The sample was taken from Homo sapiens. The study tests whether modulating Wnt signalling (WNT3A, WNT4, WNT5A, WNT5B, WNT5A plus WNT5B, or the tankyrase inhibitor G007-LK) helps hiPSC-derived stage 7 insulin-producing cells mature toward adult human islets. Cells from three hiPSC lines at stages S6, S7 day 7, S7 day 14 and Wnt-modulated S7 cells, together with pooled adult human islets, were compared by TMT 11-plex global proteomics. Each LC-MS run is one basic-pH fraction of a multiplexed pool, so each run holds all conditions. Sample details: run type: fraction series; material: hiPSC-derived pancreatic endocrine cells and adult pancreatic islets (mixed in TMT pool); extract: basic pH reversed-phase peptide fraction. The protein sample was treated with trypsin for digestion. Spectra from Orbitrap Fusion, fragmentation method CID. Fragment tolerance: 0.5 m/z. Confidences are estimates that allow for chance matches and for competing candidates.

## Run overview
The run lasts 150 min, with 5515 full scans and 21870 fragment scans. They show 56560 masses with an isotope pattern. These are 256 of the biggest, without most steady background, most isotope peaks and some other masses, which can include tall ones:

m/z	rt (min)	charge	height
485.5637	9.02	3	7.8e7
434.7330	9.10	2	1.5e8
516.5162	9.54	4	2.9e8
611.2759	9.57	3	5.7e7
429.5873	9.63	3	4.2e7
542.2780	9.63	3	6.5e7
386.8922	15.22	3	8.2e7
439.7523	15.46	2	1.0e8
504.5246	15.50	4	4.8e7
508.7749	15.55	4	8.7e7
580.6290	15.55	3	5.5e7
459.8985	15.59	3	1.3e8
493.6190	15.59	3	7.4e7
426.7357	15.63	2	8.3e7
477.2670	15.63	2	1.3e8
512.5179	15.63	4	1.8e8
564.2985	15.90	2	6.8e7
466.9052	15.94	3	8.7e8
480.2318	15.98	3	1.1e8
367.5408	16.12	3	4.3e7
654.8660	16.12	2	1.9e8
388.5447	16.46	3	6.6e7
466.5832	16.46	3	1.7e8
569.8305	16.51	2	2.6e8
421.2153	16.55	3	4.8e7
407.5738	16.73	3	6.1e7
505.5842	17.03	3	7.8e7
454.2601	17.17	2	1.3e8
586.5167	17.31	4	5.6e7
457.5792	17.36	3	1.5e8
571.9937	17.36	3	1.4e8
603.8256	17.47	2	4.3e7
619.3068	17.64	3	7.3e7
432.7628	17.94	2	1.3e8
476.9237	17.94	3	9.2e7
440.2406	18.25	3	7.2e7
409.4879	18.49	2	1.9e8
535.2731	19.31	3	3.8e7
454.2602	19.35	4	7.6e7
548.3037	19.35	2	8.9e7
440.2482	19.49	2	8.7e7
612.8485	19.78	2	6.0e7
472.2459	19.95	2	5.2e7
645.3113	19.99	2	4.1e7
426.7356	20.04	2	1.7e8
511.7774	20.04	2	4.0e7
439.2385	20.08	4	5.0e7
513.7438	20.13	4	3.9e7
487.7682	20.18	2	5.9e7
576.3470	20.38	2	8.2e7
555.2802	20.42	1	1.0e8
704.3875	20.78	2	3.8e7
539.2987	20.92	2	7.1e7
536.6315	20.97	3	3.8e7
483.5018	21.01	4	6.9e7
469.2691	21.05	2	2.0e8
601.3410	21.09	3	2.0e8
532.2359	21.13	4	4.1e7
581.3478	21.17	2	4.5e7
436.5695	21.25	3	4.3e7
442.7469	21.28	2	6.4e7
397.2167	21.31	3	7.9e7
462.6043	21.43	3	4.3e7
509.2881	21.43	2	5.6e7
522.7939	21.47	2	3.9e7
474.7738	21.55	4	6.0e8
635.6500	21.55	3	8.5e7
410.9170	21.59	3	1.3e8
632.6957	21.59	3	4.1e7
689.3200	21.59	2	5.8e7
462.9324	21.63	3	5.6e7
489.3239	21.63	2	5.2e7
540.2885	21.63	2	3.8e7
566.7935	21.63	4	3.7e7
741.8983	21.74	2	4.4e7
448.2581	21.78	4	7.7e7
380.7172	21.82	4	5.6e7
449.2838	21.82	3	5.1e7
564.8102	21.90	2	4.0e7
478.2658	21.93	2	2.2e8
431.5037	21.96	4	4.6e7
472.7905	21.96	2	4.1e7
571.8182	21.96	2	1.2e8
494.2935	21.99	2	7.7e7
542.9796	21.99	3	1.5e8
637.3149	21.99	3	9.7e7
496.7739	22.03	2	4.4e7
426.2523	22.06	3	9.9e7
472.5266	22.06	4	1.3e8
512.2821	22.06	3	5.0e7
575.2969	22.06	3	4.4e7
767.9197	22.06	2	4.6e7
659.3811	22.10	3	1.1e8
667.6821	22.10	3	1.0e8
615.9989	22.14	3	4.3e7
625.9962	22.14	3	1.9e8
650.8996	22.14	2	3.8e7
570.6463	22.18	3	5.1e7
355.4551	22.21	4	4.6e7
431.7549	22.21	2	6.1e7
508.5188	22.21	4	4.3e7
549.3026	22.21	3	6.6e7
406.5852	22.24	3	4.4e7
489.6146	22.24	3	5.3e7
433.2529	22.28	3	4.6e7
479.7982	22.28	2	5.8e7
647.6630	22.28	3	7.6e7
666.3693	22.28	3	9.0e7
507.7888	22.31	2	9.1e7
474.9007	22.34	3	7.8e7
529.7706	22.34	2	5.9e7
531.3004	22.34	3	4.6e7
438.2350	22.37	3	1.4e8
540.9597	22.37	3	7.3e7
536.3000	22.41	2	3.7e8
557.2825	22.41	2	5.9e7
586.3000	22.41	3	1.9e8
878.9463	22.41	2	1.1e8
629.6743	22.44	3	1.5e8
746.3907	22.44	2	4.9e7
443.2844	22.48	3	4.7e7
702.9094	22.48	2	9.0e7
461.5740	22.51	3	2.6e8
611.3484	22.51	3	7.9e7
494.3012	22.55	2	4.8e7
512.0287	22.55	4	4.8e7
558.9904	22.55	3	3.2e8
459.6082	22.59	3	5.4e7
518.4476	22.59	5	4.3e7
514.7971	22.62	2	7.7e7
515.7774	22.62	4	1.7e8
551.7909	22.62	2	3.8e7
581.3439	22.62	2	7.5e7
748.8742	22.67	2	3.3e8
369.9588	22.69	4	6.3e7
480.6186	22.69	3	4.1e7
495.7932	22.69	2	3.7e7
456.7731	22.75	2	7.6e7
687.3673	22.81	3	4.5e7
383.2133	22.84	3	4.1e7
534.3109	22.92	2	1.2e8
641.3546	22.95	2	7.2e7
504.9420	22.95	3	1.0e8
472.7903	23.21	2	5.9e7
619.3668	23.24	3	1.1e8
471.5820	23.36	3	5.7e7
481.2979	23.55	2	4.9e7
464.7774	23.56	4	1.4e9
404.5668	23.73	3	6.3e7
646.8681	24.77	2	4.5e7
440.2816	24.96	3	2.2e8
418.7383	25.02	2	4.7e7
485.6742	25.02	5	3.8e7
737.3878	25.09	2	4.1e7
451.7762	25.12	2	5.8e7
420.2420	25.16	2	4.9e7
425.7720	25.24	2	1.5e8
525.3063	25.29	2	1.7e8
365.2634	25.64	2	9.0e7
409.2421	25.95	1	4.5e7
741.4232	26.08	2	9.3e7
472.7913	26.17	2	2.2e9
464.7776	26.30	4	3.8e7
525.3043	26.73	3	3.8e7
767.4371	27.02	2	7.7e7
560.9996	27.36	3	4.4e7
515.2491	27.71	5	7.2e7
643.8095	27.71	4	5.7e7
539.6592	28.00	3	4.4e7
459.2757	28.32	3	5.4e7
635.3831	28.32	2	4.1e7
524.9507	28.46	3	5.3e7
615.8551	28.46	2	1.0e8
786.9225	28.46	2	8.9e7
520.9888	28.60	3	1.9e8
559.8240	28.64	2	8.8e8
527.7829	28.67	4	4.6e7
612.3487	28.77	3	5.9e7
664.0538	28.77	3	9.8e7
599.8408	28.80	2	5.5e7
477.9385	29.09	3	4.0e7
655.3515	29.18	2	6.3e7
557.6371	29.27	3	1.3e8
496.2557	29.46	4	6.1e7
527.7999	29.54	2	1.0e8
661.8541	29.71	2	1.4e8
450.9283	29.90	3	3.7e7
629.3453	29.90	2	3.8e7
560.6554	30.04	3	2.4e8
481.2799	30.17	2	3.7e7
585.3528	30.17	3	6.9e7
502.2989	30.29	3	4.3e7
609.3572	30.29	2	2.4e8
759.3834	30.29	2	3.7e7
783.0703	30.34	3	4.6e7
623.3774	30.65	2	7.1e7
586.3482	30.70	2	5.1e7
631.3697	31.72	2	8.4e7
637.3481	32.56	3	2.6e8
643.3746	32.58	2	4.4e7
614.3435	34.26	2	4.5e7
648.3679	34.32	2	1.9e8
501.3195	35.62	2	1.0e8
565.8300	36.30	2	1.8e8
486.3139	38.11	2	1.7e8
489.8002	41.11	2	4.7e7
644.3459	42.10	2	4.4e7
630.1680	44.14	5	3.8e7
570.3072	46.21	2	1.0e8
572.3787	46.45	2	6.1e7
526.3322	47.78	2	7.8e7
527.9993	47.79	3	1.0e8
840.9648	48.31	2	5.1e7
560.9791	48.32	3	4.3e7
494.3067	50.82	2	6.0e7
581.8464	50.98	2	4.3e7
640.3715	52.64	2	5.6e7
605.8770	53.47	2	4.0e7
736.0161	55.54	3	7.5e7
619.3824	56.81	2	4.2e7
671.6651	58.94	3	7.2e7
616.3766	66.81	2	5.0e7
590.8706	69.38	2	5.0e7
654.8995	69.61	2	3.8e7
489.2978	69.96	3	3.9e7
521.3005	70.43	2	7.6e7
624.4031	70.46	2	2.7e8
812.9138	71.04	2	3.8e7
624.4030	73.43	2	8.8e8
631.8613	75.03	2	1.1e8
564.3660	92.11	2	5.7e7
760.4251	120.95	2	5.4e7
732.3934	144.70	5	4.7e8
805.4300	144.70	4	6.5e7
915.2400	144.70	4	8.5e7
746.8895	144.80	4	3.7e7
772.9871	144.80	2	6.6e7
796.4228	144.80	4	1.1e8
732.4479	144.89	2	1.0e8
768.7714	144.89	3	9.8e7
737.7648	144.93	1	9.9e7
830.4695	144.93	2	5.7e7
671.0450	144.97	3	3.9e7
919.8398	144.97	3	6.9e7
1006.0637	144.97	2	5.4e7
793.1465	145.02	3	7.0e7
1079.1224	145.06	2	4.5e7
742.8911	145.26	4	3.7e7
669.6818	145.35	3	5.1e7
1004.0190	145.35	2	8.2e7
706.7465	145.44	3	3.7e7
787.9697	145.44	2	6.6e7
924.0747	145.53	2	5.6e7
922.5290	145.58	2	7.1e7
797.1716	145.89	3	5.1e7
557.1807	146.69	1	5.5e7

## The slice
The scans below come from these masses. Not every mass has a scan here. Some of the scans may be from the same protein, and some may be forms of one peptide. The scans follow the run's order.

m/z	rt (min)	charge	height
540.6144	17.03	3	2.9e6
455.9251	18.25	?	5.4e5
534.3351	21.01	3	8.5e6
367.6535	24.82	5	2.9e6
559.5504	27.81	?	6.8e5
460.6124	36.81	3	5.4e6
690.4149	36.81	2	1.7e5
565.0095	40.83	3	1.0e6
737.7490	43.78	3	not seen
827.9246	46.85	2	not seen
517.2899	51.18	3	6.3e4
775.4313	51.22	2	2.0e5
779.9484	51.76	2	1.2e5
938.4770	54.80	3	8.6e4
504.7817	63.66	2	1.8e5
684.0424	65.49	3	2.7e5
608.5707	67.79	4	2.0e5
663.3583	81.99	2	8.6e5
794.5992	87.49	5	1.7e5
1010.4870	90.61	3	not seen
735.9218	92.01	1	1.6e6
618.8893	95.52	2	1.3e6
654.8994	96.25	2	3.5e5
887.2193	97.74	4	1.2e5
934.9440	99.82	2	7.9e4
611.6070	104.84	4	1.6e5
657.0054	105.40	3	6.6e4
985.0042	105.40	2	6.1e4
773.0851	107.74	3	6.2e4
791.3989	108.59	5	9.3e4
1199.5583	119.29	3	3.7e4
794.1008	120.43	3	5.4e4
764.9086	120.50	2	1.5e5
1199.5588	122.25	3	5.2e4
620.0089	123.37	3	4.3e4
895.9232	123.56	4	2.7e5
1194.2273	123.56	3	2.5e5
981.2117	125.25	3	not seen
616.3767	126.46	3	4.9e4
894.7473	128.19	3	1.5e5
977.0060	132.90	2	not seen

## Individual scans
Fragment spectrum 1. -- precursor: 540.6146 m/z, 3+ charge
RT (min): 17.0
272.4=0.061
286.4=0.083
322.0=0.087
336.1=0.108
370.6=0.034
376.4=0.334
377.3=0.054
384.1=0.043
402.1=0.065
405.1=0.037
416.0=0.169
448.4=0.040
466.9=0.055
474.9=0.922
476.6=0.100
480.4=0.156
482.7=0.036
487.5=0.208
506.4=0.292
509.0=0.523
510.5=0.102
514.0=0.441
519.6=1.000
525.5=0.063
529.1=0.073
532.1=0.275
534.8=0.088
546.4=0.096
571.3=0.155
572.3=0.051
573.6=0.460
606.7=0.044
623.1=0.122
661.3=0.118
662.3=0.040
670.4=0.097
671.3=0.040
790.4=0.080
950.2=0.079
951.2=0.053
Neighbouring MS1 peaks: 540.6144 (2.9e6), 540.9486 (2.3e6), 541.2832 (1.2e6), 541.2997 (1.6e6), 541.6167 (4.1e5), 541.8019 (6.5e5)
Fragment ions: y1 +K[TMT6plex] (376.4), y3 +AV (546.4), y4 +D (661.3), y5 +E (790.4), y7(2+) +VC[Carbamidomethyl] (525.5), b3 +[TMT6plex]-GM[Oxidation]H (571.3), b3(2+) (286.4), b4 +V (670.4), b4(2+) (336.1), b6(2+) +C[Carbamidomethyl]E (480.4), b8(2+) +DA (573.6), b9(2+) +V (623.1), y6-H2O(2+) (466.9), b5(2+) or b2-H2O (416.0), p-H2O(3+) (534.8), y1 iso1 (377.3), b3 iso1 (572.3), y4 iso1 (662.3), b4 iso1 (671.3)
Matches: {"[TMT6plex]-GM[Oxidation]HVC[Carbamidomethyl]EDAVK[TMT6plex]": 0.99}

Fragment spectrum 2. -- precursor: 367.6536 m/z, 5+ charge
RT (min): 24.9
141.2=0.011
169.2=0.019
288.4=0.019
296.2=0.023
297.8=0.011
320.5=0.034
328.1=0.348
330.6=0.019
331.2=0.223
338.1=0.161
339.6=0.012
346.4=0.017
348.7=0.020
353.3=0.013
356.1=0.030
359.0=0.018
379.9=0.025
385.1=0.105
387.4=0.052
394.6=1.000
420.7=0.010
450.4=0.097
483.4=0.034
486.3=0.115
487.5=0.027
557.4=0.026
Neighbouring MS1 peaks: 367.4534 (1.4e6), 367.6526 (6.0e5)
Fragment ions: y3 +VIR (387.4), y4 +V (486.3), y5 +A (557.4), y6(2+) +P (328.1), b4(3+) (394.6), b6(3+) +PA (450.4), y4 iso1 (487.5)
Matches: {"[TMT6plex]-K[TMT6plex]K[TMT6plex]VHPAVVIR": 0.85, "something else": 0.15}

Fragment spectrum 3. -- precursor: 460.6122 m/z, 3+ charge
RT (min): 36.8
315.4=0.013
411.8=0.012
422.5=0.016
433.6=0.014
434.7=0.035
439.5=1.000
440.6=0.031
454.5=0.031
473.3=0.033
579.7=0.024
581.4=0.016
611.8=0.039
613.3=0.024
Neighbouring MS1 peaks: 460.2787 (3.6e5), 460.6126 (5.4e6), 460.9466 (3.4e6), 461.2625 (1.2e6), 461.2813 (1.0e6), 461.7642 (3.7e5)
Fragment ions: y2 +PK[TMT6plex] (473.3)
Matches: {"[TMT6plex]-IM[Oxidation]FNRPK[TMT6plex]": 0.90}

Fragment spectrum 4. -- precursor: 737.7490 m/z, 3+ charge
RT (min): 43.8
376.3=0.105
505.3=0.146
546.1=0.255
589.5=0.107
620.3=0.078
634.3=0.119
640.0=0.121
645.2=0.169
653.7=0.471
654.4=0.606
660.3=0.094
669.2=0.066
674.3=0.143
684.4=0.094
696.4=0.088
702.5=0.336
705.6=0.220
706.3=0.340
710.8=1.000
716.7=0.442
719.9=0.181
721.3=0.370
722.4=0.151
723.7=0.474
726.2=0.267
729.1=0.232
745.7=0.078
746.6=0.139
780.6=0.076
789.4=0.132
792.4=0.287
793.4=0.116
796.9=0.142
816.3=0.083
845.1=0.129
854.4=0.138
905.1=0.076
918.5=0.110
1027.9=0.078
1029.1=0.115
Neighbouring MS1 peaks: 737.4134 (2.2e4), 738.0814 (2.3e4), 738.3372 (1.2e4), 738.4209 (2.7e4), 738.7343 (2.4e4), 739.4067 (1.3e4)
Fragment ions: y1 +K[TMT6plex] (376.3), y2 +E (505.3), y3 +E (634.3), y4 +S (721.3), y5 +A (792.4), y11(2+) (726.2), b2 +[TMT6plex]-K[TMT6plex]S (674.3), b7(2+) (589.5), b8(2+) +E (653.7), b9(2+) +I (710.8), b11(2+) +AS (789.4), b12(2+) +E (854.4), b13(2+) +E (918.5), b11-H2O(2+) (780.6), b12-H2O(2+) (845.1), y4 iso1 (722.4), y5 iso1 (793.4)
Matches: {"[TMT6plex]-K[TMT6plex]SSTVESEIASEEK[TMT6plex]": 0.99}

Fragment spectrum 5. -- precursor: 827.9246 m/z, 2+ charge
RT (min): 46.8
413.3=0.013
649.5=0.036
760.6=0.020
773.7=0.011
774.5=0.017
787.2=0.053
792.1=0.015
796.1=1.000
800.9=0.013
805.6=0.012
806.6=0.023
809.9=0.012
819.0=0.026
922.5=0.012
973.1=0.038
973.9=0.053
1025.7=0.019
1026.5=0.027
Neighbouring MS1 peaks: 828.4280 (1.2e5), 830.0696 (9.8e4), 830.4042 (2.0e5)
Fragment ions: p-H2O(2+) (819.0)
Matches: {"[TMT6plex]-EM[Oxidation]NIQQLTNYR": 0.60, "something else": 0.40}

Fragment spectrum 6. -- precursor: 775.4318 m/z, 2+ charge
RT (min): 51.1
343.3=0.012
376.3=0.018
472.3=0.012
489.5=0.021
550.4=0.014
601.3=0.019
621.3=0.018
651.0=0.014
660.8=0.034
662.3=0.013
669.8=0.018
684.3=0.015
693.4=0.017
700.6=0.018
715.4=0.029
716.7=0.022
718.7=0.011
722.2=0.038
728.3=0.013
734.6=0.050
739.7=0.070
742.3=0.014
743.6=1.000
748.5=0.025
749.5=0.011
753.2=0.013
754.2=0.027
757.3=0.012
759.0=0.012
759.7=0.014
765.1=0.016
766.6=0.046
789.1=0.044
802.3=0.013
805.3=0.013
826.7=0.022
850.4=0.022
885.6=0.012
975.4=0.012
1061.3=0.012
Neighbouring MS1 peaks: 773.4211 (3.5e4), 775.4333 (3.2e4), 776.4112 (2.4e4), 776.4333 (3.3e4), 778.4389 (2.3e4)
Fragment ions: y2 +LK[TMT6plex] (489.5), y4 +PE (715.4), b4 (748.5), p-H2O(2+) (766.6), b4 iso1 (749.5)
Matches: {"[TMT6plex]-IEEM[Oxidation]SPELK[TMT6plex]": 0.90}

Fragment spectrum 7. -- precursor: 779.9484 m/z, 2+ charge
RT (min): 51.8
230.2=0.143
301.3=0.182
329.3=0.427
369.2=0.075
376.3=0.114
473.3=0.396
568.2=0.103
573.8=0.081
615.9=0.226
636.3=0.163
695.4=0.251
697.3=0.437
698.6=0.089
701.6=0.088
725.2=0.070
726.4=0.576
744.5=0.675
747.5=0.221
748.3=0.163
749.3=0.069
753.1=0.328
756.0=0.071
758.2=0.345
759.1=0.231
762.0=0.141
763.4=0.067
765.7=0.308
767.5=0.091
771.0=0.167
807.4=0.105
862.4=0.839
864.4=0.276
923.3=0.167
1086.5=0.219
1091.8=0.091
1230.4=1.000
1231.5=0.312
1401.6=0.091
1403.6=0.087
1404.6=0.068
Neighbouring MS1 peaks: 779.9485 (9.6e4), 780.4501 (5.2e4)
Fragment ions: y1 +K[TMT6plex] (376.3), y2 +P (473.3), y3 +Y (636.3), y4 +E (765.7), y5 +P (862.4), y9 (1230.4), y9(2+) (615.9), b1 +[TMT6plex]-V (329.3), b4 +PAA (568.2), b5 +E (697.3), b7 +PE (923.3), b8 +Y (1086.5), y4-H2O (747.5), a1 (301.3), p-H2O(2+) (771.0), y9 iso1 (1231.5)
Matches: {"[TMT6plex]-VPAAEPEYPK[TMT6plex]": 0.99}

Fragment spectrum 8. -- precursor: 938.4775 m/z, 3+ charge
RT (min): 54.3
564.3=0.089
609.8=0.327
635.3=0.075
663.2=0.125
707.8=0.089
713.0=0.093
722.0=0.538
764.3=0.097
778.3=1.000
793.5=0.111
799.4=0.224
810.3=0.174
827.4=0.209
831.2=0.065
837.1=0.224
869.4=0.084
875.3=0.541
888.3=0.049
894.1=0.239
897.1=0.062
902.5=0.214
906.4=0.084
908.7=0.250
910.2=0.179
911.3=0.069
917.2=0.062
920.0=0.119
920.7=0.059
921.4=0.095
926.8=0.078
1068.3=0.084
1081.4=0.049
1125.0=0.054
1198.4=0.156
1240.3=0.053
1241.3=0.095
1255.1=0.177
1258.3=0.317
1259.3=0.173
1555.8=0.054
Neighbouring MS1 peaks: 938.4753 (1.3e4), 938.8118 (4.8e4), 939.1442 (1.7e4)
Fragment ions: y12 (1258.3), b6(2+) (609.8), b8(2+) +SH (722.0), b9 +L (1555.8), b9(2+) (778.3), b10(2+) +P (827.4), b17(2+) (1198.4), b18(2+) +L (1255.1), b12-H2O(2+) (910.2), b16-H2O(2+) (1125.0), b19(3+) or b11(2+) (875.3), y12 iso1 (1259.3)
Matches: {"[TMT6plex]-C[Carbamidomethyl]K[TMT6plex]ENLDSHLPPSQNTSELNTA": 0.90}

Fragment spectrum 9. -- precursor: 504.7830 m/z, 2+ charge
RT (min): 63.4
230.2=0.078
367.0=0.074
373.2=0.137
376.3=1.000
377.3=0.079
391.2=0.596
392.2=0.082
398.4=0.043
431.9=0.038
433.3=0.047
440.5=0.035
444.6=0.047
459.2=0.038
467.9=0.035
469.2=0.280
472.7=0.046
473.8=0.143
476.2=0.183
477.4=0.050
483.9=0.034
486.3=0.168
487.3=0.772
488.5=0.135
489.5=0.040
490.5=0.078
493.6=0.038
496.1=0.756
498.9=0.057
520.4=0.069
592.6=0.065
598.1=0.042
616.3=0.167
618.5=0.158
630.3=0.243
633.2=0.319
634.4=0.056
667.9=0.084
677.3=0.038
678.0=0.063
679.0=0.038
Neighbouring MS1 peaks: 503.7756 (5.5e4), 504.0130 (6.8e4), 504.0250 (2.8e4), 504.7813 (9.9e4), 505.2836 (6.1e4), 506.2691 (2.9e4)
Fragment ions: no ion series assigned
Matches: not identified

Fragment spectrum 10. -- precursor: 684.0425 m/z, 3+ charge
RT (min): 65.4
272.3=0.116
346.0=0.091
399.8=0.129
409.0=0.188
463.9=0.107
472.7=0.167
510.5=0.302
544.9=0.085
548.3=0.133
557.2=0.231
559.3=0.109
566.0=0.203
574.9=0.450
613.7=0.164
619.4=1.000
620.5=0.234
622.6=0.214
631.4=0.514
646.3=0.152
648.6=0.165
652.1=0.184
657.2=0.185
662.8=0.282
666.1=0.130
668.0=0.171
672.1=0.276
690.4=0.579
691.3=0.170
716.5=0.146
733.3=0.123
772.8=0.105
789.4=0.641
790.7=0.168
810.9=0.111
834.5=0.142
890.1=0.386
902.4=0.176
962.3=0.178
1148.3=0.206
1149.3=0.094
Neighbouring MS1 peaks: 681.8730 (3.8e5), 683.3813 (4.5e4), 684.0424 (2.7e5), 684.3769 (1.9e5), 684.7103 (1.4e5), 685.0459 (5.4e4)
Fragment ions: y2 +PR (272.3), y3 +H (409.0), y5 +PL (619.4), y6 +A (690.4), y7 +V (789.4), y8 +L (902.4), y10(2+) +GE (544.9), b3 +[TMT6plex]-ELS (559.3), b4 +S (646.3), b5 +S (733.3), b6 +T (834.5), b7 +Q (962.3), b8(2+) +G (510.5), b9 +E (1148.3), b9(2+) (574.9), b10(2+) +L (631.4), b12(2+) +VA (716.5), b15(2+) +PLH (890.1), b9-H2O(2+) (566.0), y5 iso1 (620.5), y6 iso1 (691.3), b9 iso1 (1149.3)
Matches: {"[TMT6plex]-ELSSSTQGELVAPLHPR": 0.99}

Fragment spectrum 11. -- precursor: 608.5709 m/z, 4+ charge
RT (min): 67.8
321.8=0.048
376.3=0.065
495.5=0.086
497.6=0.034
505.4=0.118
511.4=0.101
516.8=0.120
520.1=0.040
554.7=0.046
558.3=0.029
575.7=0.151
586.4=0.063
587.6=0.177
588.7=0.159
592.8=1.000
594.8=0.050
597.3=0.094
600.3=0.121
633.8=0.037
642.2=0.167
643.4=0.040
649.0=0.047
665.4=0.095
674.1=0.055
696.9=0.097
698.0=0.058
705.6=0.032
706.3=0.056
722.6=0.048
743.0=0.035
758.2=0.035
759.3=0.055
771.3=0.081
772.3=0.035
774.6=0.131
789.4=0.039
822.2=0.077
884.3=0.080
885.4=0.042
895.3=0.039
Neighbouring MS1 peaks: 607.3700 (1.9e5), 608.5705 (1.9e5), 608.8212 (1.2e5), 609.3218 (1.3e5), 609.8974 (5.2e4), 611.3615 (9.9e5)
Fragment ions: y1 +K[TMT6plex] (376.3), y2 +E (505.4), y3(2+) +H (321.8), y4 +F (789.4), y10(2+) (774.6), y10(3+) (516.8), b3 +[TMT6plex]-VQE (586.4), b5 +AN (771.3), b6 +I (884.3), b7(2+) +H (511.4), b8(2+) +Q (575.7), b9(2+) +F (649.0), b10(2+) +M[Oxidation] (722.6), b13(2+) +AQF (895.3), y9-H2O(2+) (696.9), a3 (558.3), y3 or y8(2+) (642.2), b5 iso1 (772.3), b6 iso1 (885.4)
Matches: {"[TMT6plex]-VQEANIHQFM[Oxidation]AQFHEK[TMT6plex]": 0.99}

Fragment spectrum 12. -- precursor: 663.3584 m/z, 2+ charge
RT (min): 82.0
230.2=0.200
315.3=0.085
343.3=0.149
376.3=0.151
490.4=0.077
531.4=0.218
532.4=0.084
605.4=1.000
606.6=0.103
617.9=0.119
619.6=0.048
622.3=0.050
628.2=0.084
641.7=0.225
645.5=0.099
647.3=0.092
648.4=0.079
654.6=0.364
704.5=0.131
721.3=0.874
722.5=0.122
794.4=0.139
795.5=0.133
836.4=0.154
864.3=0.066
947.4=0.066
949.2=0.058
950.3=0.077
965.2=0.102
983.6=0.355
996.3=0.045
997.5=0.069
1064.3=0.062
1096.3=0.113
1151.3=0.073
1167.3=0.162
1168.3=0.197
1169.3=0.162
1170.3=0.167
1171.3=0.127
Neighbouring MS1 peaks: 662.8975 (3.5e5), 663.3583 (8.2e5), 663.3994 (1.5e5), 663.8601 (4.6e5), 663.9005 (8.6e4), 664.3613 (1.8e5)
Fragment ions: y5 (622.3), y6 +V (721.3), y7 +D (836.4), y8 +F (983.6), b1 +[TMT6plex]-L (343.3), b2 +F (490.4), b3 +D (605.4), b4 +V (704.5), b5 +C[Carbamidomethyl] (864.3), b6-H2O (947.4), a1 (315.3), p-H2O(2+) (654.6), y6 iso1 (722.5)
Matches: {"[TMT6plex]-LFDVC[Carbamidomethyl]TVSR": 0.99}

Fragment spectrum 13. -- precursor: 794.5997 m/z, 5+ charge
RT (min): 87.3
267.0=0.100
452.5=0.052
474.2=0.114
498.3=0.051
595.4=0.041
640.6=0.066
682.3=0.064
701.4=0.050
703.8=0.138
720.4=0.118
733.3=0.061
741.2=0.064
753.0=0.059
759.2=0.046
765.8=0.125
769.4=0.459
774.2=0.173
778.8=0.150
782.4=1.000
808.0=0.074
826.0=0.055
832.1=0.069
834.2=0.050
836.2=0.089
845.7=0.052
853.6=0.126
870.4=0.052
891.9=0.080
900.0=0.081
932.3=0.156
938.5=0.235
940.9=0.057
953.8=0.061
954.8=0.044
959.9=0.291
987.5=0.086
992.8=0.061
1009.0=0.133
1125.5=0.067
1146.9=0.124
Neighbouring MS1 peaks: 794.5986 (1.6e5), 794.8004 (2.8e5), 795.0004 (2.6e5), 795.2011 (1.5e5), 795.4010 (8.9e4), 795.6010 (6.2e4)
Fragment ions: y2(2+) +K[TMT6plex]R (267.0), y6(2+) (474.2), y14(2+) (932.3), y22(3+) (992.8), b4 (720.4), b12(2+) (826.0), b18(3+) (836.2), b26(3+) (1146.9)
Matches: {"[TMT6plex]-M[Oxidation]VDENC[Carbamidomethyl]VGFDHTVK[TMT6plex]PVSDM[Oxidation]ELETPTDK[TMT6plex]R": 0.99}

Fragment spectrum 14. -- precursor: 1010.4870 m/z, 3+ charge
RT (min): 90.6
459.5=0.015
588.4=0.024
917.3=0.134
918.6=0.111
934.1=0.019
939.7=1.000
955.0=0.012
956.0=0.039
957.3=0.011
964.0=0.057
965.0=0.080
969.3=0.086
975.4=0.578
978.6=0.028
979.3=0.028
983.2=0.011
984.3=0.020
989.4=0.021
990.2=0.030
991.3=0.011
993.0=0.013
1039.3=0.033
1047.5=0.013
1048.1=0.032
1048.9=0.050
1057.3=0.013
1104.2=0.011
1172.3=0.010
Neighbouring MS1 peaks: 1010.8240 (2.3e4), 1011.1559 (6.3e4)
Fragment ions: y6 (917.3), b4 (588.4), b15(2+) (964.0), b17-H2O(2+) (1048.1)
Matches: {"[TMT6plex]-TIGSPPNEFYC[Carbamidomethyl]SENTSVPNESNK[TMT6plex]": 0.60, "something else": 0.40}

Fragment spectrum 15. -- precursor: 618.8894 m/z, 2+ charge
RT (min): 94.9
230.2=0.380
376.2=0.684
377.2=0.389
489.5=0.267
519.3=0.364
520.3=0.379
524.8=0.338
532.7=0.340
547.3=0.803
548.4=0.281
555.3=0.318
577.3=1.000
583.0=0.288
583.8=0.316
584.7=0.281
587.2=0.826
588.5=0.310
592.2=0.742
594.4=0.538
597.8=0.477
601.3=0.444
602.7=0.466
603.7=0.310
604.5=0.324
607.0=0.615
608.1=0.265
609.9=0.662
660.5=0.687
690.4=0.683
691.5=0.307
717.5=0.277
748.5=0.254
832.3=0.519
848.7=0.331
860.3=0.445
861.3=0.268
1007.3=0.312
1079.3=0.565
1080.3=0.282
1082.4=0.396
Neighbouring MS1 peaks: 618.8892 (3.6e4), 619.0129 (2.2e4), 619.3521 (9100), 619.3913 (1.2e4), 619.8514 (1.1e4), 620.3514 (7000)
Fragment ions: y1 +K[TMT6plex] (376.2), y3 +GS (520.3), y4 +G (577.3), y5 +L (690.4), y7 +GL (860.3), b3 +[TMT6plex]-FGL (547.3), b4 +L (660.5), b5 +G (717.5), a3 (519.3), p-H2O(2+) (609.9), b3 iso1 (548.4), y5 iso1 (691.5), y7 iso1 (861.3)
Matches: {"[TMT6plex]-FGLLGGSK[TMT6plex]": 0.99}

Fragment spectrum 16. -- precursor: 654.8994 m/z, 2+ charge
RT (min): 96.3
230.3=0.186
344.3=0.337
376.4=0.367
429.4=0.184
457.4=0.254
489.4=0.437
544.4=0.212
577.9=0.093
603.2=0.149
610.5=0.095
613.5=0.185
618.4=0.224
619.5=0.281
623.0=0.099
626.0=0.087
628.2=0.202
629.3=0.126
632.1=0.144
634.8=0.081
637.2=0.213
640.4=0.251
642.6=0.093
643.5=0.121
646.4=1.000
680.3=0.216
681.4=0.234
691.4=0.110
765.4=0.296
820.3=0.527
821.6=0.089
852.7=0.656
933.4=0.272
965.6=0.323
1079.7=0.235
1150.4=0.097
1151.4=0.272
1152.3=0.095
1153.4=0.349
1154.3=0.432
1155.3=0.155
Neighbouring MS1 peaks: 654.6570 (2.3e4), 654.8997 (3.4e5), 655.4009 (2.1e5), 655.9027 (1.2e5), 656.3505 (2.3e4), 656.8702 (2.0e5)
Fragment ions: y1 +K[TMT6plex] (376.4), y2 +I (489.4), y3 +E (618.4), y4 +F (765.4), y5 +S (852.7), y6 +L (965.6), b1 +[TMT6plex]-N (344.3), b2 +L (457.4), b3 +S (544.4), b4 +F (691.4), b5 +E (820.3), a2 (429.4), p-H2O(2+) (646.4)
Matches: {"[TMT6plex]-NLSFEIK[TMT6plex]": 0.99}

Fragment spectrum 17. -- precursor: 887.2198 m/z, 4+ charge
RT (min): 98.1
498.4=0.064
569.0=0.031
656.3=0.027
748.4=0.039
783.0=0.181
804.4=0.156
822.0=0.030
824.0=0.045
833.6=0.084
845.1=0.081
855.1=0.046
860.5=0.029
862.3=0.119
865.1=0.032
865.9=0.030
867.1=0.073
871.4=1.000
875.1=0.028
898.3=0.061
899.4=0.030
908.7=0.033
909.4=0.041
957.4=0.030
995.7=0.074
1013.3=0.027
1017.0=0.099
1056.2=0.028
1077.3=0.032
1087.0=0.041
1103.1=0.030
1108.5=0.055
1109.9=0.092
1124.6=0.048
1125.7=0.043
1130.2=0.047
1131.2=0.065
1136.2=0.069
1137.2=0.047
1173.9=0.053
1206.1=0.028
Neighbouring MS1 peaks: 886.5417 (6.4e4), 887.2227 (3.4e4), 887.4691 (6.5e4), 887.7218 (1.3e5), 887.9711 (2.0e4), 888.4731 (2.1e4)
Fragment ions: y8 (898.3), y9 +D (1013.3), y15(2+) (1108.5), y17(3+) +PP (804.4), b5 (875.1), b7 +FN (1136.2), b12(2+) (957.4), b15(3+) +M[Oxidation]K[TMT6plex]D (845.1), b20(3+) or y22-H2O(3+) (1017.0), y8 iso1 (899.4), b7 iso1 (1137.2)
Matches: {"[TMT6plex]-SYHEEFNPPK[TMT6plex]EPM[Oxidation]K[TMT6plex]DDITGEPLIR": 0.90}

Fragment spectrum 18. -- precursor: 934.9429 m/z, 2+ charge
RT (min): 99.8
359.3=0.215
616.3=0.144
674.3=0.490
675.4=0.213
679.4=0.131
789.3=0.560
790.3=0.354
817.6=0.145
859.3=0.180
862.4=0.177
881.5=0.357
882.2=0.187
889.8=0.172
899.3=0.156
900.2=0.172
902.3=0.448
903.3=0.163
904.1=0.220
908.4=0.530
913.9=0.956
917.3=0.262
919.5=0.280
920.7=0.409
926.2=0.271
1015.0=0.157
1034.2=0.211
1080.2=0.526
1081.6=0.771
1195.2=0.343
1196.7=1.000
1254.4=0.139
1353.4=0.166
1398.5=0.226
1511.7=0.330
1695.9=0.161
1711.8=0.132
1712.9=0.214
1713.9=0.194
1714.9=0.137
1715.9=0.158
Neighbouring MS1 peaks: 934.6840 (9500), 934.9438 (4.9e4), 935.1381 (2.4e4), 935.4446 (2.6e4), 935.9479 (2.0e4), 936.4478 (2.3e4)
Fragment ions: y7 (920.7), y8 +C[Carbamidomethyl] (1080.2), y9 +D (1195.2), b1 +[TMT6plex]-E (359.3), b4 +LSD (674.3), b5 +D (789.3), b4 iso1 (675.4), b5 iso1 (790.3)
Matches: {"[TMT6plex]-ELSDDC[Carbamidomethyl]FQQWGVR": 0.45, "something else": 0.55}

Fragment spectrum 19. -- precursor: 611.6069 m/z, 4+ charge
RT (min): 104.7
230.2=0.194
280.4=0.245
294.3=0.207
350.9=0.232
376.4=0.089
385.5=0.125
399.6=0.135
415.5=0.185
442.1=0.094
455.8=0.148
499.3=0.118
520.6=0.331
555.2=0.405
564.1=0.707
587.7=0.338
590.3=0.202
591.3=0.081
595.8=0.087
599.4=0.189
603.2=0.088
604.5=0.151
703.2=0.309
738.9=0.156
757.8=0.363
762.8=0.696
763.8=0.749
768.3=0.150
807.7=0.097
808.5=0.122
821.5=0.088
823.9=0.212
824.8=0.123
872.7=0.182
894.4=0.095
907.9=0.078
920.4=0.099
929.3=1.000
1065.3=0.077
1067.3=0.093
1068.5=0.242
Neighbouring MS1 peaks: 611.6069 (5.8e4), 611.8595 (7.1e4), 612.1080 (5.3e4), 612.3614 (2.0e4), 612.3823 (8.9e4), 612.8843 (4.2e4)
Fragment ions: y6(2+) (350.9), y7(2+) +E (415.5), y12(2+) (703.2), y14(2+) +LE (823.9), y16(2+) +PL (929.3), b1(2+) +[TMT6plex]-K[TMT6plex] (294.3), b3(2+) +PL (399.6), b4(2+) +L (455.8), b5(2+) +E (520.6), b6(2+) +S (564.1), b11(2+) (872.7), b12(2+) +A (907.9), y4-NH3 (499.3), y15(3+) or b1 (587.7)
Matches: {"[TMT6plex]-K[TMT6plex]PLLESVPYEEALANRR": 0.99}

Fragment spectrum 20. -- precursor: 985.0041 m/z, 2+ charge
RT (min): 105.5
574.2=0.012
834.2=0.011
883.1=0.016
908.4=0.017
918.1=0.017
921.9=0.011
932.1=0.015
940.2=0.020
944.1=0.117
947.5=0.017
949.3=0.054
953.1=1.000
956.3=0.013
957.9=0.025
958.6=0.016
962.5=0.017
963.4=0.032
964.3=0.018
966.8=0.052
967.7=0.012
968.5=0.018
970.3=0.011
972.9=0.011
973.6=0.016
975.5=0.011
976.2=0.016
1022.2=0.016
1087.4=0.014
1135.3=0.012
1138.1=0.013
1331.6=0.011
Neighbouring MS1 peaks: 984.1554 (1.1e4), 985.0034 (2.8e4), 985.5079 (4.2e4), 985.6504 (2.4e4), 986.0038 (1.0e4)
Fragment ions: no ion series assigned
Matches: {"[TMT6plex]-TNEM[Oxidation]LLNFNNLSSAR": 0.90}

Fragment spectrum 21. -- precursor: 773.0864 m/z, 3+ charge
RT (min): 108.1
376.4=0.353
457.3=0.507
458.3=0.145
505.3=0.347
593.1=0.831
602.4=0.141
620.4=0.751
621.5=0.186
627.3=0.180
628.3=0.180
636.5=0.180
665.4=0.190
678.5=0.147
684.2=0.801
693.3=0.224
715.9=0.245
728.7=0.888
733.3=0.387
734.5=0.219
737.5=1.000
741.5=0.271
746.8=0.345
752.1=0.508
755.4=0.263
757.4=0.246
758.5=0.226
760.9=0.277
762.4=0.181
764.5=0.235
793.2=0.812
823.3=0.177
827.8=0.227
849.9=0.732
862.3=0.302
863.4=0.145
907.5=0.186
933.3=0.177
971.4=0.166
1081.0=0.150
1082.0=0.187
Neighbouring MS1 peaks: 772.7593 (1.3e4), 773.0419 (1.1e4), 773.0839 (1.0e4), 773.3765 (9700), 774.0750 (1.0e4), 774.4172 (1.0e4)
Fragment ions: y1 +K[TMT6plex] (376.4), y2 +E (505.3), y3 +D (620.4), y4 +L (733.3), y5 +E (862.3), y6 +A (933.3), b2 +[TMT6plex]-VQ (457.3), b6 (907.5), b8(2+) +NY (593.1), b9(2+) +S (636.5), b10(2+) +L (693.3), b11(2+) +A (728.7), b12(2+) +E (793.2), b13(2+) +L (849.9), b15(2+) +DE (971.4), y3-H2O (602.4), y11-H2O(2+) (760.9), b5-NH3 (762.4), b10-H2O(2+) (684.2), b2 iso1 (458.3), y3 iso1 (621.5), y4 iso1 (734.5), y5 iso1 (863.4)
Matches: {"[TMT6plex]-VQPPQQNYSLAELDEK[TMT6plex]": 0.99}

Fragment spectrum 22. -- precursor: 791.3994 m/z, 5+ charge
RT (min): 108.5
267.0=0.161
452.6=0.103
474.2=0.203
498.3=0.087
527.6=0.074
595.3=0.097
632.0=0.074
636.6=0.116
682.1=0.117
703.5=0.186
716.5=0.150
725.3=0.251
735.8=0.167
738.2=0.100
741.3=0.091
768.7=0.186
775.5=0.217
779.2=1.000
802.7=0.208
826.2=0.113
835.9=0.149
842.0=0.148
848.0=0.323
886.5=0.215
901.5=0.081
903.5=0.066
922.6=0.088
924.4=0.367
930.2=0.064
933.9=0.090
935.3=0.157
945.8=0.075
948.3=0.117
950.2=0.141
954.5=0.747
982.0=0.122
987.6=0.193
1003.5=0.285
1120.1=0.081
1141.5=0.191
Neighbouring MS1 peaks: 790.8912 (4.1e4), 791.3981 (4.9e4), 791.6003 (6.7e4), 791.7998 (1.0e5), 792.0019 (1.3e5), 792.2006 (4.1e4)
Relative to scan 13, this peptide measures about 16.00 Da lighter. The peaks in common include that scan's b18(3+) and y2(2+). Moved by the same mass, divided by the ion's charge: that scan's b26(3+) to 1141.5, y14(2+) to 924.4, y22(3+) to 987.6.
Fragment ions: y2(2+) +K[TMT6plex]R (267.0), y14(2+) (924.4), y18(3+) (848.0), y19(3+) +D (886.5), y20(3+) +F (935.3), y21(3+) +G (954.5), y22(3+) +V (987.6), b11(2+) (775.5), b18(3+) (835.9), b20(3+) +ME (922.6), b22(3+) +LE (1003.5), b26(3+) (1141.5), y16(3+) or b16(3+) (768.7), b12(2+) or y12(2+) (826.2)
Matches: {"[TMT6plex]-M[Oxidation]VDENC[Carbamidomethyl]VGFDHTVK[TMT6plex]PVSDMELETPTDK[TMT6plex]R": 0.98}

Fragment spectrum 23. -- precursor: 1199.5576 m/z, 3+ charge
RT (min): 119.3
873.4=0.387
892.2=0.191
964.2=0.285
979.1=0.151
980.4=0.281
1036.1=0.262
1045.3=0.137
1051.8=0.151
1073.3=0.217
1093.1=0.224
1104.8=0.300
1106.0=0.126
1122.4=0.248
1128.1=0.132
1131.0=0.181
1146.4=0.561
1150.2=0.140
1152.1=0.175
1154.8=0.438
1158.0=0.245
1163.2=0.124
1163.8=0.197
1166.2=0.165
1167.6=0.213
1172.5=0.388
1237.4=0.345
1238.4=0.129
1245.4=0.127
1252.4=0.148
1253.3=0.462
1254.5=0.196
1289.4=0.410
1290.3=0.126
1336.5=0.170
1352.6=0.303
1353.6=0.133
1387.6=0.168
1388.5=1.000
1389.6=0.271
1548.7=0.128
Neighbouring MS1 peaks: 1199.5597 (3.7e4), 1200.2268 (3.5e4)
Fragment ions: y7 (964.2), y8 +W[Oxidation] (1166.2), y9 +S (1253.3), y10 +V (1352.6), y18(2+) (1104.8), y19(2+) +V (1154.8), y21(2+) +PV (1252.4), b6 (892.2), b7 +S (979.1), b9 +GG (1093.1), b11 +PV (1289.4), b12 +V (1388.5), b18(2+) (1045.3), b19(2+) +G (1073.3), b21(2+) +VV (1172.5), b24-H2O(2+) (1336.5), b8 or b18-H2O(2+) (1036.1), y9 iso1 (1254.5), b11 iso1 (1290.3), y10 iso1 (1353.6), b12 iso1 (1389.6)
Matches: {"[TMT6plex]-DSC[Carbamidomethyl]QGDSGGPVVC[Carbamidomethyl]NGQLQGVVSW[Oxidation]GDGC[Carbamidomethyl]AQK[TMT6plex]": 0.30, "something else": 0.70}

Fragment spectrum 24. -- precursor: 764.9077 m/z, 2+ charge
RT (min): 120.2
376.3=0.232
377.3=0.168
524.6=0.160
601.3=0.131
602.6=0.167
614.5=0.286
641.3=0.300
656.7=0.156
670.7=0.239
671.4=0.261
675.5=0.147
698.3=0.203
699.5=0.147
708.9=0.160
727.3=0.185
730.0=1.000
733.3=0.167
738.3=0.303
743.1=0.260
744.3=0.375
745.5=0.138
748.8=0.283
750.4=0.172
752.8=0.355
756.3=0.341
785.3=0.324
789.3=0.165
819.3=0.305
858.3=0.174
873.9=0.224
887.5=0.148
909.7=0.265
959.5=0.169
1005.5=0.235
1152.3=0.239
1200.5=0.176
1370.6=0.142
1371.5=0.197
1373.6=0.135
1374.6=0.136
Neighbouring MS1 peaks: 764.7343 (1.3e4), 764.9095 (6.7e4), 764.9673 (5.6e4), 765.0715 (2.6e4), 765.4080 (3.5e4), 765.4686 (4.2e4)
Fragment ions: y7 (744.3), y8 +N (858.3), y9 +F (1005.5), b3 +[TMT6plex]-FFF (671.4), b4 +N (785.3), y7-NH3 (727.3)
Matches: {"[TMT6plex]-FFFNPSAVSQR": 0.90}

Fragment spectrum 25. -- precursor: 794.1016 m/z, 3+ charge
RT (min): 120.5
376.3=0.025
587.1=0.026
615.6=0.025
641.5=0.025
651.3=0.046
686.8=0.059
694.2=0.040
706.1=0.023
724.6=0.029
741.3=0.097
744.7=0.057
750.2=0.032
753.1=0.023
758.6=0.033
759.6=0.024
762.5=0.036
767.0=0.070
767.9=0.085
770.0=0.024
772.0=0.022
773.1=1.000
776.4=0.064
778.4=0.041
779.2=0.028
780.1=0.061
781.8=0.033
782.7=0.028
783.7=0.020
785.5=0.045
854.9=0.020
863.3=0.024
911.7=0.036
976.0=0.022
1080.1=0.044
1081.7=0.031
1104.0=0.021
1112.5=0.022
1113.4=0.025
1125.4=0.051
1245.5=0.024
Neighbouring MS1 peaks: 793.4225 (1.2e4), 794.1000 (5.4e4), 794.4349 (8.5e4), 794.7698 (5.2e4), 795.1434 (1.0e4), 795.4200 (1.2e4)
Fragment ions: b4 (911.7), b10(2+) (773.1)
Matches: {"[TMT6plex]-INK[TMT6plex]PGNM[Oxidation]IMAFSNLAER": 0.60, "[TMT6plex]-INK[TMT6plex]PGNMIM[Oxidation]AFSNLAER": 0.20, "something else": 0.20}
Localization is not certain.

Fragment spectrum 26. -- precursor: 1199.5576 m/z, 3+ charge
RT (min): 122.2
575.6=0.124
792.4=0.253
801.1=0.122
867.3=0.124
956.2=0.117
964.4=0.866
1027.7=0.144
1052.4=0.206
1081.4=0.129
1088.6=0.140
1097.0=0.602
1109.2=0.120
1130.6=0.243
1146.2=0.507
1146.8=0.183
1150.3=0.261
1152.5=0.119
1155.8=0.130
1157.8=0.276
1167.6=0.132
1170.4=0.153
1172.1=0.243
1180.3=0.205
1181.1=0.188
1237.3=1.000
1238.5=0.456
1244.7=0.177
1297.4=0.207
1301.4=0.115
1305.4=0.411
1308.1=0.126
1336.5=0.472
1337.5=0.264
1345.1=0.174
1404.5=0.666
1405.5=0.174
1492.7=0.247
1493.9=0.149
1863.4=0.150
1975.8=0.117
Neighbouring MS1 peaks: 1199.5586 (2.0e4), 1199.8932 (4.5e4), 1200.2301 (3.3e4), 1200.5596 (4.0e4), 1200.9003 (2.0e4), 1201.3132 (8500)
Fragment ions: no ion series assigned
Matches: no peptide assigned

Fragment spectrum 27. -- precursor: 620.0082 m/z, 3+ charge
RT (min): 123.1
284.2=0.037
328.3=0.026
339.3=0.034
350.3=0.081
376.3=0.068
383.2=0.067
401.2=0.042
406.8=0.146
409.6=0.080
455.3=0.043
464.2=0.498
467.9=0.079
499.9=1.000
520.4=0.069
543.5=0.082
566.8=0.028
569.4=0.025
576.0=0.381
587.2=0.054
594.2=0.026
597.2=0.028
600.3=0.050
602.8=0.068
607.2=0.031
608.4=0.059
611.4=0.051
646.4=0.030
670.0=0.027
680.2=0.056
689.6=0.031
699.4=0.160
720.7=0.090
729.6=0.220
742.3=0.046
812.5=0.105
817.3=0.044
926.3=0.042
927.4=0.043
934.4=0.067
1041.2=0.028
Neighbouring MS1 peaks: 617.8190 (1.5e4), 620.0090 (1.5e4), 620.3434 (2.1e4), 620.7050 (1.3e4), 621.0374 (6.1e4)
Fragment ions: y1 +K[TMT6plex] (376.3), y3 +GS (520.4), y13(2+) (729.6), b4 (401.2), b14(2+) (670.0), b3-H2O (284.2), b4-H2O (383.2), y5 or y13-H2O(2+) (720.7)
Matches: {"[Acetyl]-SATVVDAVNAAPLSGSK[TMT6plex]": 0.99}

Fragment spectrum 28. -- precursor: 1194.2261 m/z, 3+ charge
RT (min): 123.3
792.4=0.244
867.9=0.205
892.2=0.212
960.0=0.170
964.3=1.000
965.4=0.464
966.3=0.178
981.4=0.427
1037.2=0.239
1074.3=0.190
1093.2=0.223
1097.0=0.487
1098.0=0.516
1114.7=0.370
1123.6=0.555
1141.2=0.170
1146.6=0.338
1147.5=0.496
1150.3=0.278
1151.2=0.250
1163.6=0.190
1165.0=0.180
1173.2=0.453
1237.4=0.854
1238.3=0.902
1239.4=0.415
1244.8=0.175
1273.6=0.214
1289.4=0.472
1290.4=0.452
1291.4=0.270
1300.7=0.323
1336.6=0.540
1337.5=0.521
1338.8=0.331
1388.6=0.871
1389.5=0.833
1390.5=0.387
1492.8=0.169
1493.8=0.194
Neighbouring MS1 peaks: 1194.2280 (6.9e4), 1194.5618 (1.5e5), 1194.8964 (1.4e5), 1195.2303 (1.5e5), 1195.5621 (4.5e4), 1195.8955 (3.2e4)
Fragment ions: y5 (792.4), y7 +GD (964.3), y8 +W (1150.3), y9 +S (1237.4), y10 +V (1336.6), y12 +GV (1492.8), y16(2+) (960.0), y18(2+) +C[Carbamidomethyl]N (1097.0), y19(2+) +V (1146.6), y21(2+) +PV (1244.8), y22(2+) +G (1273.6), b6 (892.2), b9 +SGG (1093.2), b11 +PV (1289.4), b12 +V (1388.6), b17(2+) (981.4), b21-H2O(2+) (1163.6), y7 iso1 (965.4), y8 iso1 (1151.2), b11 iso1 (1290.4), b12 iso1 (1389.5), y12 iso1 (1493.8)
Matches: {"[TMT6plex]-DSC[Carbamidomethyl]QGDSGGPVVC[Carbamidomethyl]NGQLQGVVSWGDGC[Carbamidomethyl]AQK[TMT6plex]": 0.90}

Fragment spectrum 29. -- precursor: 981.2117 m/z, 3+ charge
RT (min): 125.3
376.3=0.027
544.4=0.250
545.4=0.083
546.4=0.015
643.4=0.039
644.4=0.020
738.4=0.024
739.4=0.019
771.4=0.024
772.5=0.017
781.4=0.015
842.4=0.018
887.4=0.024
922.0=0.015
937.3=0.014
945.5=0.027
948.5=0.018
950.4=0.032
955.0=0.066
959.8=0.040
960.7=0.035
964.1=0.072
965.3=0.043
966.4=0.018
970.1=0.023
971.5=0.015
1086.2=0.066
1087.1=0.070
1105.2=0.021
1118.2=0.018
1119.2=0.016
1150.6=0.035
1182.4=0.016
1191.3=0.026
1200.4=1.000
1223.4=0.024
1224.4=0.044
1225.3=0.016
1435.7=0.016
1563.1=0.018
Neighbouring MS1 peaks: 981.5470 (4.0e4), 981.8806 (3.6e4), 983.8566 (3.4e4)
Fragment ions: y1 +K[TMT6plex] (376.3), y3 +PA (544.4), y4 +V (643.4), y5 +Q (771.4), b20(2+) (1086.2), y3 iso1 (545.4), y4 iso1 (644.4)
Matches: {"[TMT6plex]-M[Oxidation]QGSITTPGSIALAQAQAQAQVPAK[TMT6plex]": 0.90}

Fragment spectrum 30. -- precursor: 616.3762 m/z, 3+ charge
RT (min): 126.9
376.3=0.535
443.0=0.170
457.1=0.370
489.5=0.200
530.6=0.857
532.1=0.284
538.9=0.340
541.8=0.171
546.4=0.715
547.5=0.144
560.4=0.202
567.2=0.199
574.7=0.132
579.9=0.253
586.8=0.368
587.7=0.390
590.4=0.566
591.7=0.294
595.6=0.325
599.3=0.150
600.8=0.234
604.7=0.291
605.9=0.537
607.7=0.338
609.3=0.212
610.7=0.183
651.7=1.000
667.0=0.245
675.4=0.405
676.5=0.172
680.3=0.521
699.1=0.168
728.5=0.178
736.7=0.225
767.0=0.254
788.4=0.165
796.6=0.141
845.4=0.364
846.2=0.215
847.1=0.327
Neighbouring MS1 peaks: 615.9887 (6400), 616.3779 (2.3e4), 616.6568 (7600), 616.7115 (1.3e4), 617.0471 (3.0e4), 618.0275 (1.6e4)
Fragment ions: y1 +K[TMT6plex] (376.3), y2 +L (489.5), y3 +G (546.4), y4 +E (675.4), y5 +L (788.4), y8(2+) +LVF (574.7), y10(2+) +GQ (667.0), b6(2+) (457.1), b7(2+) +F (530.6), b8(2+) +L (586.8), b9(2+) +E (651.7), b10(2+) +G (680.3), b11(2+) or y11-NH3(2+) (736.7), p-H2O(3+) (610.7), y3 iso1 (547.5), y4 iso1 (676.5)
Matches: {"[TMT6plex]-ERGQLVFLEGLK[TMT6plex]": 0.99}

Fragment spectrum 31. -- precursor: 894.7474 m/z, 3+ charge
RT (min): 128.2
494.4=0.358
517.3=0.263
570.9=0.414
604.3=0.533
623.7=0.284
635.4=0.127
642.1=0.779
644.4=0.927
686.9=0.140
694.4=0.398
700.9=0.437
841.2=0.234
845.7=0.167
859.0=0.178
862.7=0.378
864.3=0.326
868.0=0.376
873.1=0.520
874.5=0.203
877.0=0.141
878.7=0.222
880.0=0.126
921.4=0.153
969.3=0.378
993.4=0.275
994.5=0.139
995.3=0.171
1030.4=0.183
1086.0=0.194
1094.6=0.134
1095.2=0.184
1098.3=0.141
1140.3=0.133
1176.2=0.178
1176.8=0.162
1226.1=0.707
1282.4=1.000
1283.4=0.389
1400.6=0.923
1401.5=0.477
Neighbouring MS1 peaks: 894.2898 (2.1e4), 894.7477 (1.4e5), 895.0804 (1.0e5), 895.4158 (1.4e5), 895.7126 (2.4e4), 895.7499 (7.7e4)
Fragment ions: y4 (494.4), y6 +AE (694.4), y7 +F (841.2), y9 +AG (969.3), y10 +E (1098.3), y12 +PS (1282.4), y12(2+) (642.1), y15(2+) +M[Oxidation]M[Oxidation]L (845.7), b3 +[TMT6plex]-DTA (517.3), b4 +S (604.3), b6 +PY (864.3), b7 +E (993.4), b8 +M[Oxidation] (1140.3), b10 +M[Oxidation]L (1400.6), b15(2+) (921.4), b16(2+) +F (995.3), b17(2+) +A (1030.4), b18(2+) +E (1095.2), b19(2+) +Y (1176.8), b20(2+) +V (1226.1), b18-H2O(2+) (1086.0), b7 iso1 (994.5), y12 iso1 (1283.4), b10 iso1 (1401.5)
Matches: {"[TMT6plex]-DTASPYEM[Oxidation]M[Oxidation]LPSEAGFAEYVGR": 0.99}

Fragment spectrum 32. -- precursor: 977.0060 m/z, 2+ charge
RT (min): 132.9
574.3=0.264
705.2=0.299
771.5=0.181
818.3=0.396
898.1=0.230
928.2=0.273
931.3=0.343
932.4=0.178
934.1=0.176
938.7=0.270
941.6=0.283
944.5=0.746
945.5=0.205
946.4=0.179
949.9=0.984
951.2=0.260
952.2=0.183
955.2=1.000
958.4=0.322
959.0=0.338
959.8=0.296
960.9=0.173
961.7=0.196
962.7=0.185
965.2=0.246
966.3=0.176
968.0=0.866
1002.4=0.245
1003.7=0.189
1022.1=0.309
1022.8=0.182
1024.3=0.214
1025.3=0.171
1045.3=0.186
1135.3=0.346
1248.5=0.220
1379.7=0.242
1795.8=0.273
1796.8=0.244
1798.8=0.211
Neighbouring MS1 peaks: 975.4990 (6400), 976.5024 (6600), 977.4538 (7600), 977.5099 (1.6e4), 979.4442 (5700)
Fragment ions: y9 (1022.1), y10 +L (1135.3), y11 +L (1248.5), y12 +M (1379.7), b3 +[TMT6plex]-TNE (574.3), b4 +M (705.2), b5 +L (818.3), b6 +L (931.3), b7 +N (1045.3), p-H2O(2+) (968.0), b6 iso1 (932.4)
Matches: {"[TMT6plex]-TNEMLLNFNNLSSAR": 0.90}

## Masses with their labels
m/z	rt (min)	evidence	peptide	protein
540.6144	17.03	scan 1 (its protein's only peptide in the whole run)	[TMT6plex]-GM[Oxidation]HVC[Carbamidomethyl]EDAVK[TMT6plex]	NUMBL (rests on one peptide)
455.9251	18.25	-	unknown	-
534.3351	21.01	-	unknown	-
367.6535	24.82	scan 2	[TMT6plex]-K[TMT6plex]K[TMT6plex]VHPAVVIR	RPL23
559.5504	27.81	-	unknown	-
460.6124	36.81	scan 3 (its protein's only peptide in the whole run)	[TMT6plex]-IM[Oxidation]FNRPK[TMT6plex]	ECI2 (rests on one peptide)
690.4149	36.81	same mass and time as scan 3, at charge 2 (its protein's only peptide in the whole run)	[TMT6plex]-IM[Oxidation]FNRPK[TMT6plex]	ECI2 (rests on one peptide)
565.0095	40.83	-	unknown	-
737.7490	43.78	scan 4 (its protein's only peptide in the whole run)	[TMT6plex]-K[TMT6plex]SSTVESEIASEEK[TMT6plex]	ZBTB1 (rests on one peptide)
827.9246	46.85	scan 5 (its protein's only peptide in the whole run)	[TMT6plex]-EM[Oxidation]NIQQLTNYR (uncertain)	CALB2, if the peptide is right (rests on one peptide)
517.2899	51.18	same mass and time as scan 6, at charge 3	[TMT6plex]-IEEM[Oxidation]SPELK[TMT6plex]	USP34
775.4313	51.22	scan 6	[TMT6plex]-IEEM[Oxidation]SPELK[TMT6plex]	USP34
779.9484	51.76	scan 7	[TMT6plex]-VPAAEPEYPK[TMT6plex]	AK2
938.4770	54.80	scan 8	[TMT6plex]-C[Carbamidomethyl]K[TMT6plex]ENLDSHLPPSQNTSELNTA	CDK6
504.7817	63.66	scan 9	unknown	-
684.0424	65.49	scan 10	[TMT6plex]-ELSSSTQGELVAPLHPR	PLEKHG3
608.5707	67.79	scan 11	[TMT6plex]-VQEANIHQFM[Oxidation]AQFHEK[TMT6plex]	UBE4A
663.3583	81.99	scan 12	[TMT6plex]-LFDVC[Carbamidomethyl]TVSR	CDK6
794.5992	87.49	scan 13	[TMT6plex]-M[Oxidation]VDENC[Carbamidomethyl]VGFDHTVK[TMT6plex]PVSDM[Oxidation]ELETPTDK[TMT6plex]R	CAD
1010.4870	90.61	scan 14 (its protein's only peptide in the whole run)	[TMT6plex]-TIGSPPNEFYC[Carbamidomethyl]SENTSVPNESNK[TMT6plex] (uncertain)	USP38, if the peptide is right (rests on one peptide)
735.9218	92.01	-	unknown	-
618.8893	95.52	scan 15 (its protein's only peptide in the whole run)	[TMT6plex]-FGLLGGSK[TMT6plex]	AGPAT4 (rests on one peptide)
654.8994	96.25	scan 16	[TMT6plex]-NLSFEIK[TMT6plex]	PTPN12
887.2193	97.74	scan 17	[TMT6plex]-SYHEEFNPPK[TMT6plex]EPM[Oxidation]K[TMT6plex]DDITGEPLIR	AK2
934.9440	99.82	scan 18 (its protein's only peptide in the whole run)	[TMT6plex]-ELSDDC[Carbamidomethyl]FQQWGVR (only a guess)	PRCP, if the peptide is right (rests on one peptide)
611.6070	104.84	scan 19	[TMT6plex]-K[TMT6plex]PLLESVPYEEALANRR	PPP1R21
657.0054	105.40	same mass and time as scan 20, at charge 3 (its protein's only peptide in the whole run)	[TMT6plex]-TNEM[Oxidation]LLNFNNLSSAR	KXD1 (rests on one peptide)
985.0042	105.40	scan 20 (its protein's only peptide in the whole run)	[TMT6plex]-TNEM[Oxidation]LLNFNNLSSAR	KXD1 (rests on one peptide)
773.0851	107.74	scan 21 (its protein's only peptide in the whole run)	[TMT6plex]-VQPPQQNYSLAELDEK[TMT6plex]	MBIP (rests on one peptide)
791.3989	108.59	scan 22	[TMT6plex]-M[Oxidation]VDENC[Carbamidomethyl]VGFDHTVK[TMT6plex]PVSDMELETPTDK[TMT6plex]R	CAD
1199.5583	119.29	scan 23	[TMT6plex]-DSC[Carbamidomethyl]QGDSGGPVVC[Carbamidomethyl]NGQLQGVVSW[Oxidation]GDGC[Carbamidomethyl]AQK[TMT6plex] (only a guess)	PRSS1, if the peptide is right
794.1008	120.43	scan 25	[TMT6plex]-INK[TMT6plex]PGNM[Oxidation]IMAFSNLAER (site uncertain)	UBE4A
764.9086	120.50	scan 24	[TMT6plex]-FFFNPSAVSQR	PLEKHG3
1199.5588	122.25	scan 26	unknown	-
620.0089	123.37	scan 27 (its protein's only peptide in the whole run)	[Acetyl]-SATVVDAVNAAPLSGSK[TMT6plex]	SLU7 (rests on one peptide)
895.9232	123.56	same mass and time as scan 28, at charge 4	[TMT6plex]-DSC[Carbamidomethyl]QGDSGGPVVC[Carbamidomethyl]NGQLQGVVSWGDGC[Carbamidomethyl]AQK[TMT6plex]	PRSS1
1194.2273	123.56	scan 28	[TMT6plex]-DSC[Carbamidomethyl]QGDSGGPVVC[Carbamidomethyl]NGQLQGVVSWGDGC[Carbamidomethyl]AQK[TMT6plex]	PRSS1
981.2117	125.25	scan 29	[TMT6plex]-M[Oxidation]QGSITTPGSIALAQAQAQAQVPAK[TMT6plex]	CNOT1
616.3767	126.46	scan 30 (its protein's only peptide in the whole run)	[TMT6plex]-ERGQLVFLEGLK[TMT6plex]	ELP6 (rests on one peptide)
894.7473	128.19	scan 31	[TMT6plex]-DTASPYEM[Oxidation]M[Oxidation]LPSEAGFAEYVGR	TST
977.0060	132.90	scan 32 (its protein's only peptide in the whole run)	[TMT6plex]-TNEMLLNFNNLSSAR	KXD1 (rests on one peptide)

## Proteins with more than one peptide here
- Scans 7 and 17: 2 peptides of Adenylate kinase 2, mitochondrial (AK2, P54819). These scans cover residues 5-14 and 151-174 of its 239 residues.
- Scans 8 and 12: 2 peptides of Cyclin-dependent kinase 6 (CDK6, Q00534). These scans cover residues 79-87 and 306-326 of its 326 residues.
- Scans 10 and 24: 2 peptides of Pleckstrin homology domain-containing family G member 3 (PLEKHG3, A1L390). These scans cover residues 890-906 and 1015-1025 of its 1219 residues.
- Scans 11 and 25: 2 peptides of Ubiquitin conjugation factor E4 A (UBE4A, Q14139). These scans cover residues 365-380 and 954-970 of its 1066 residues.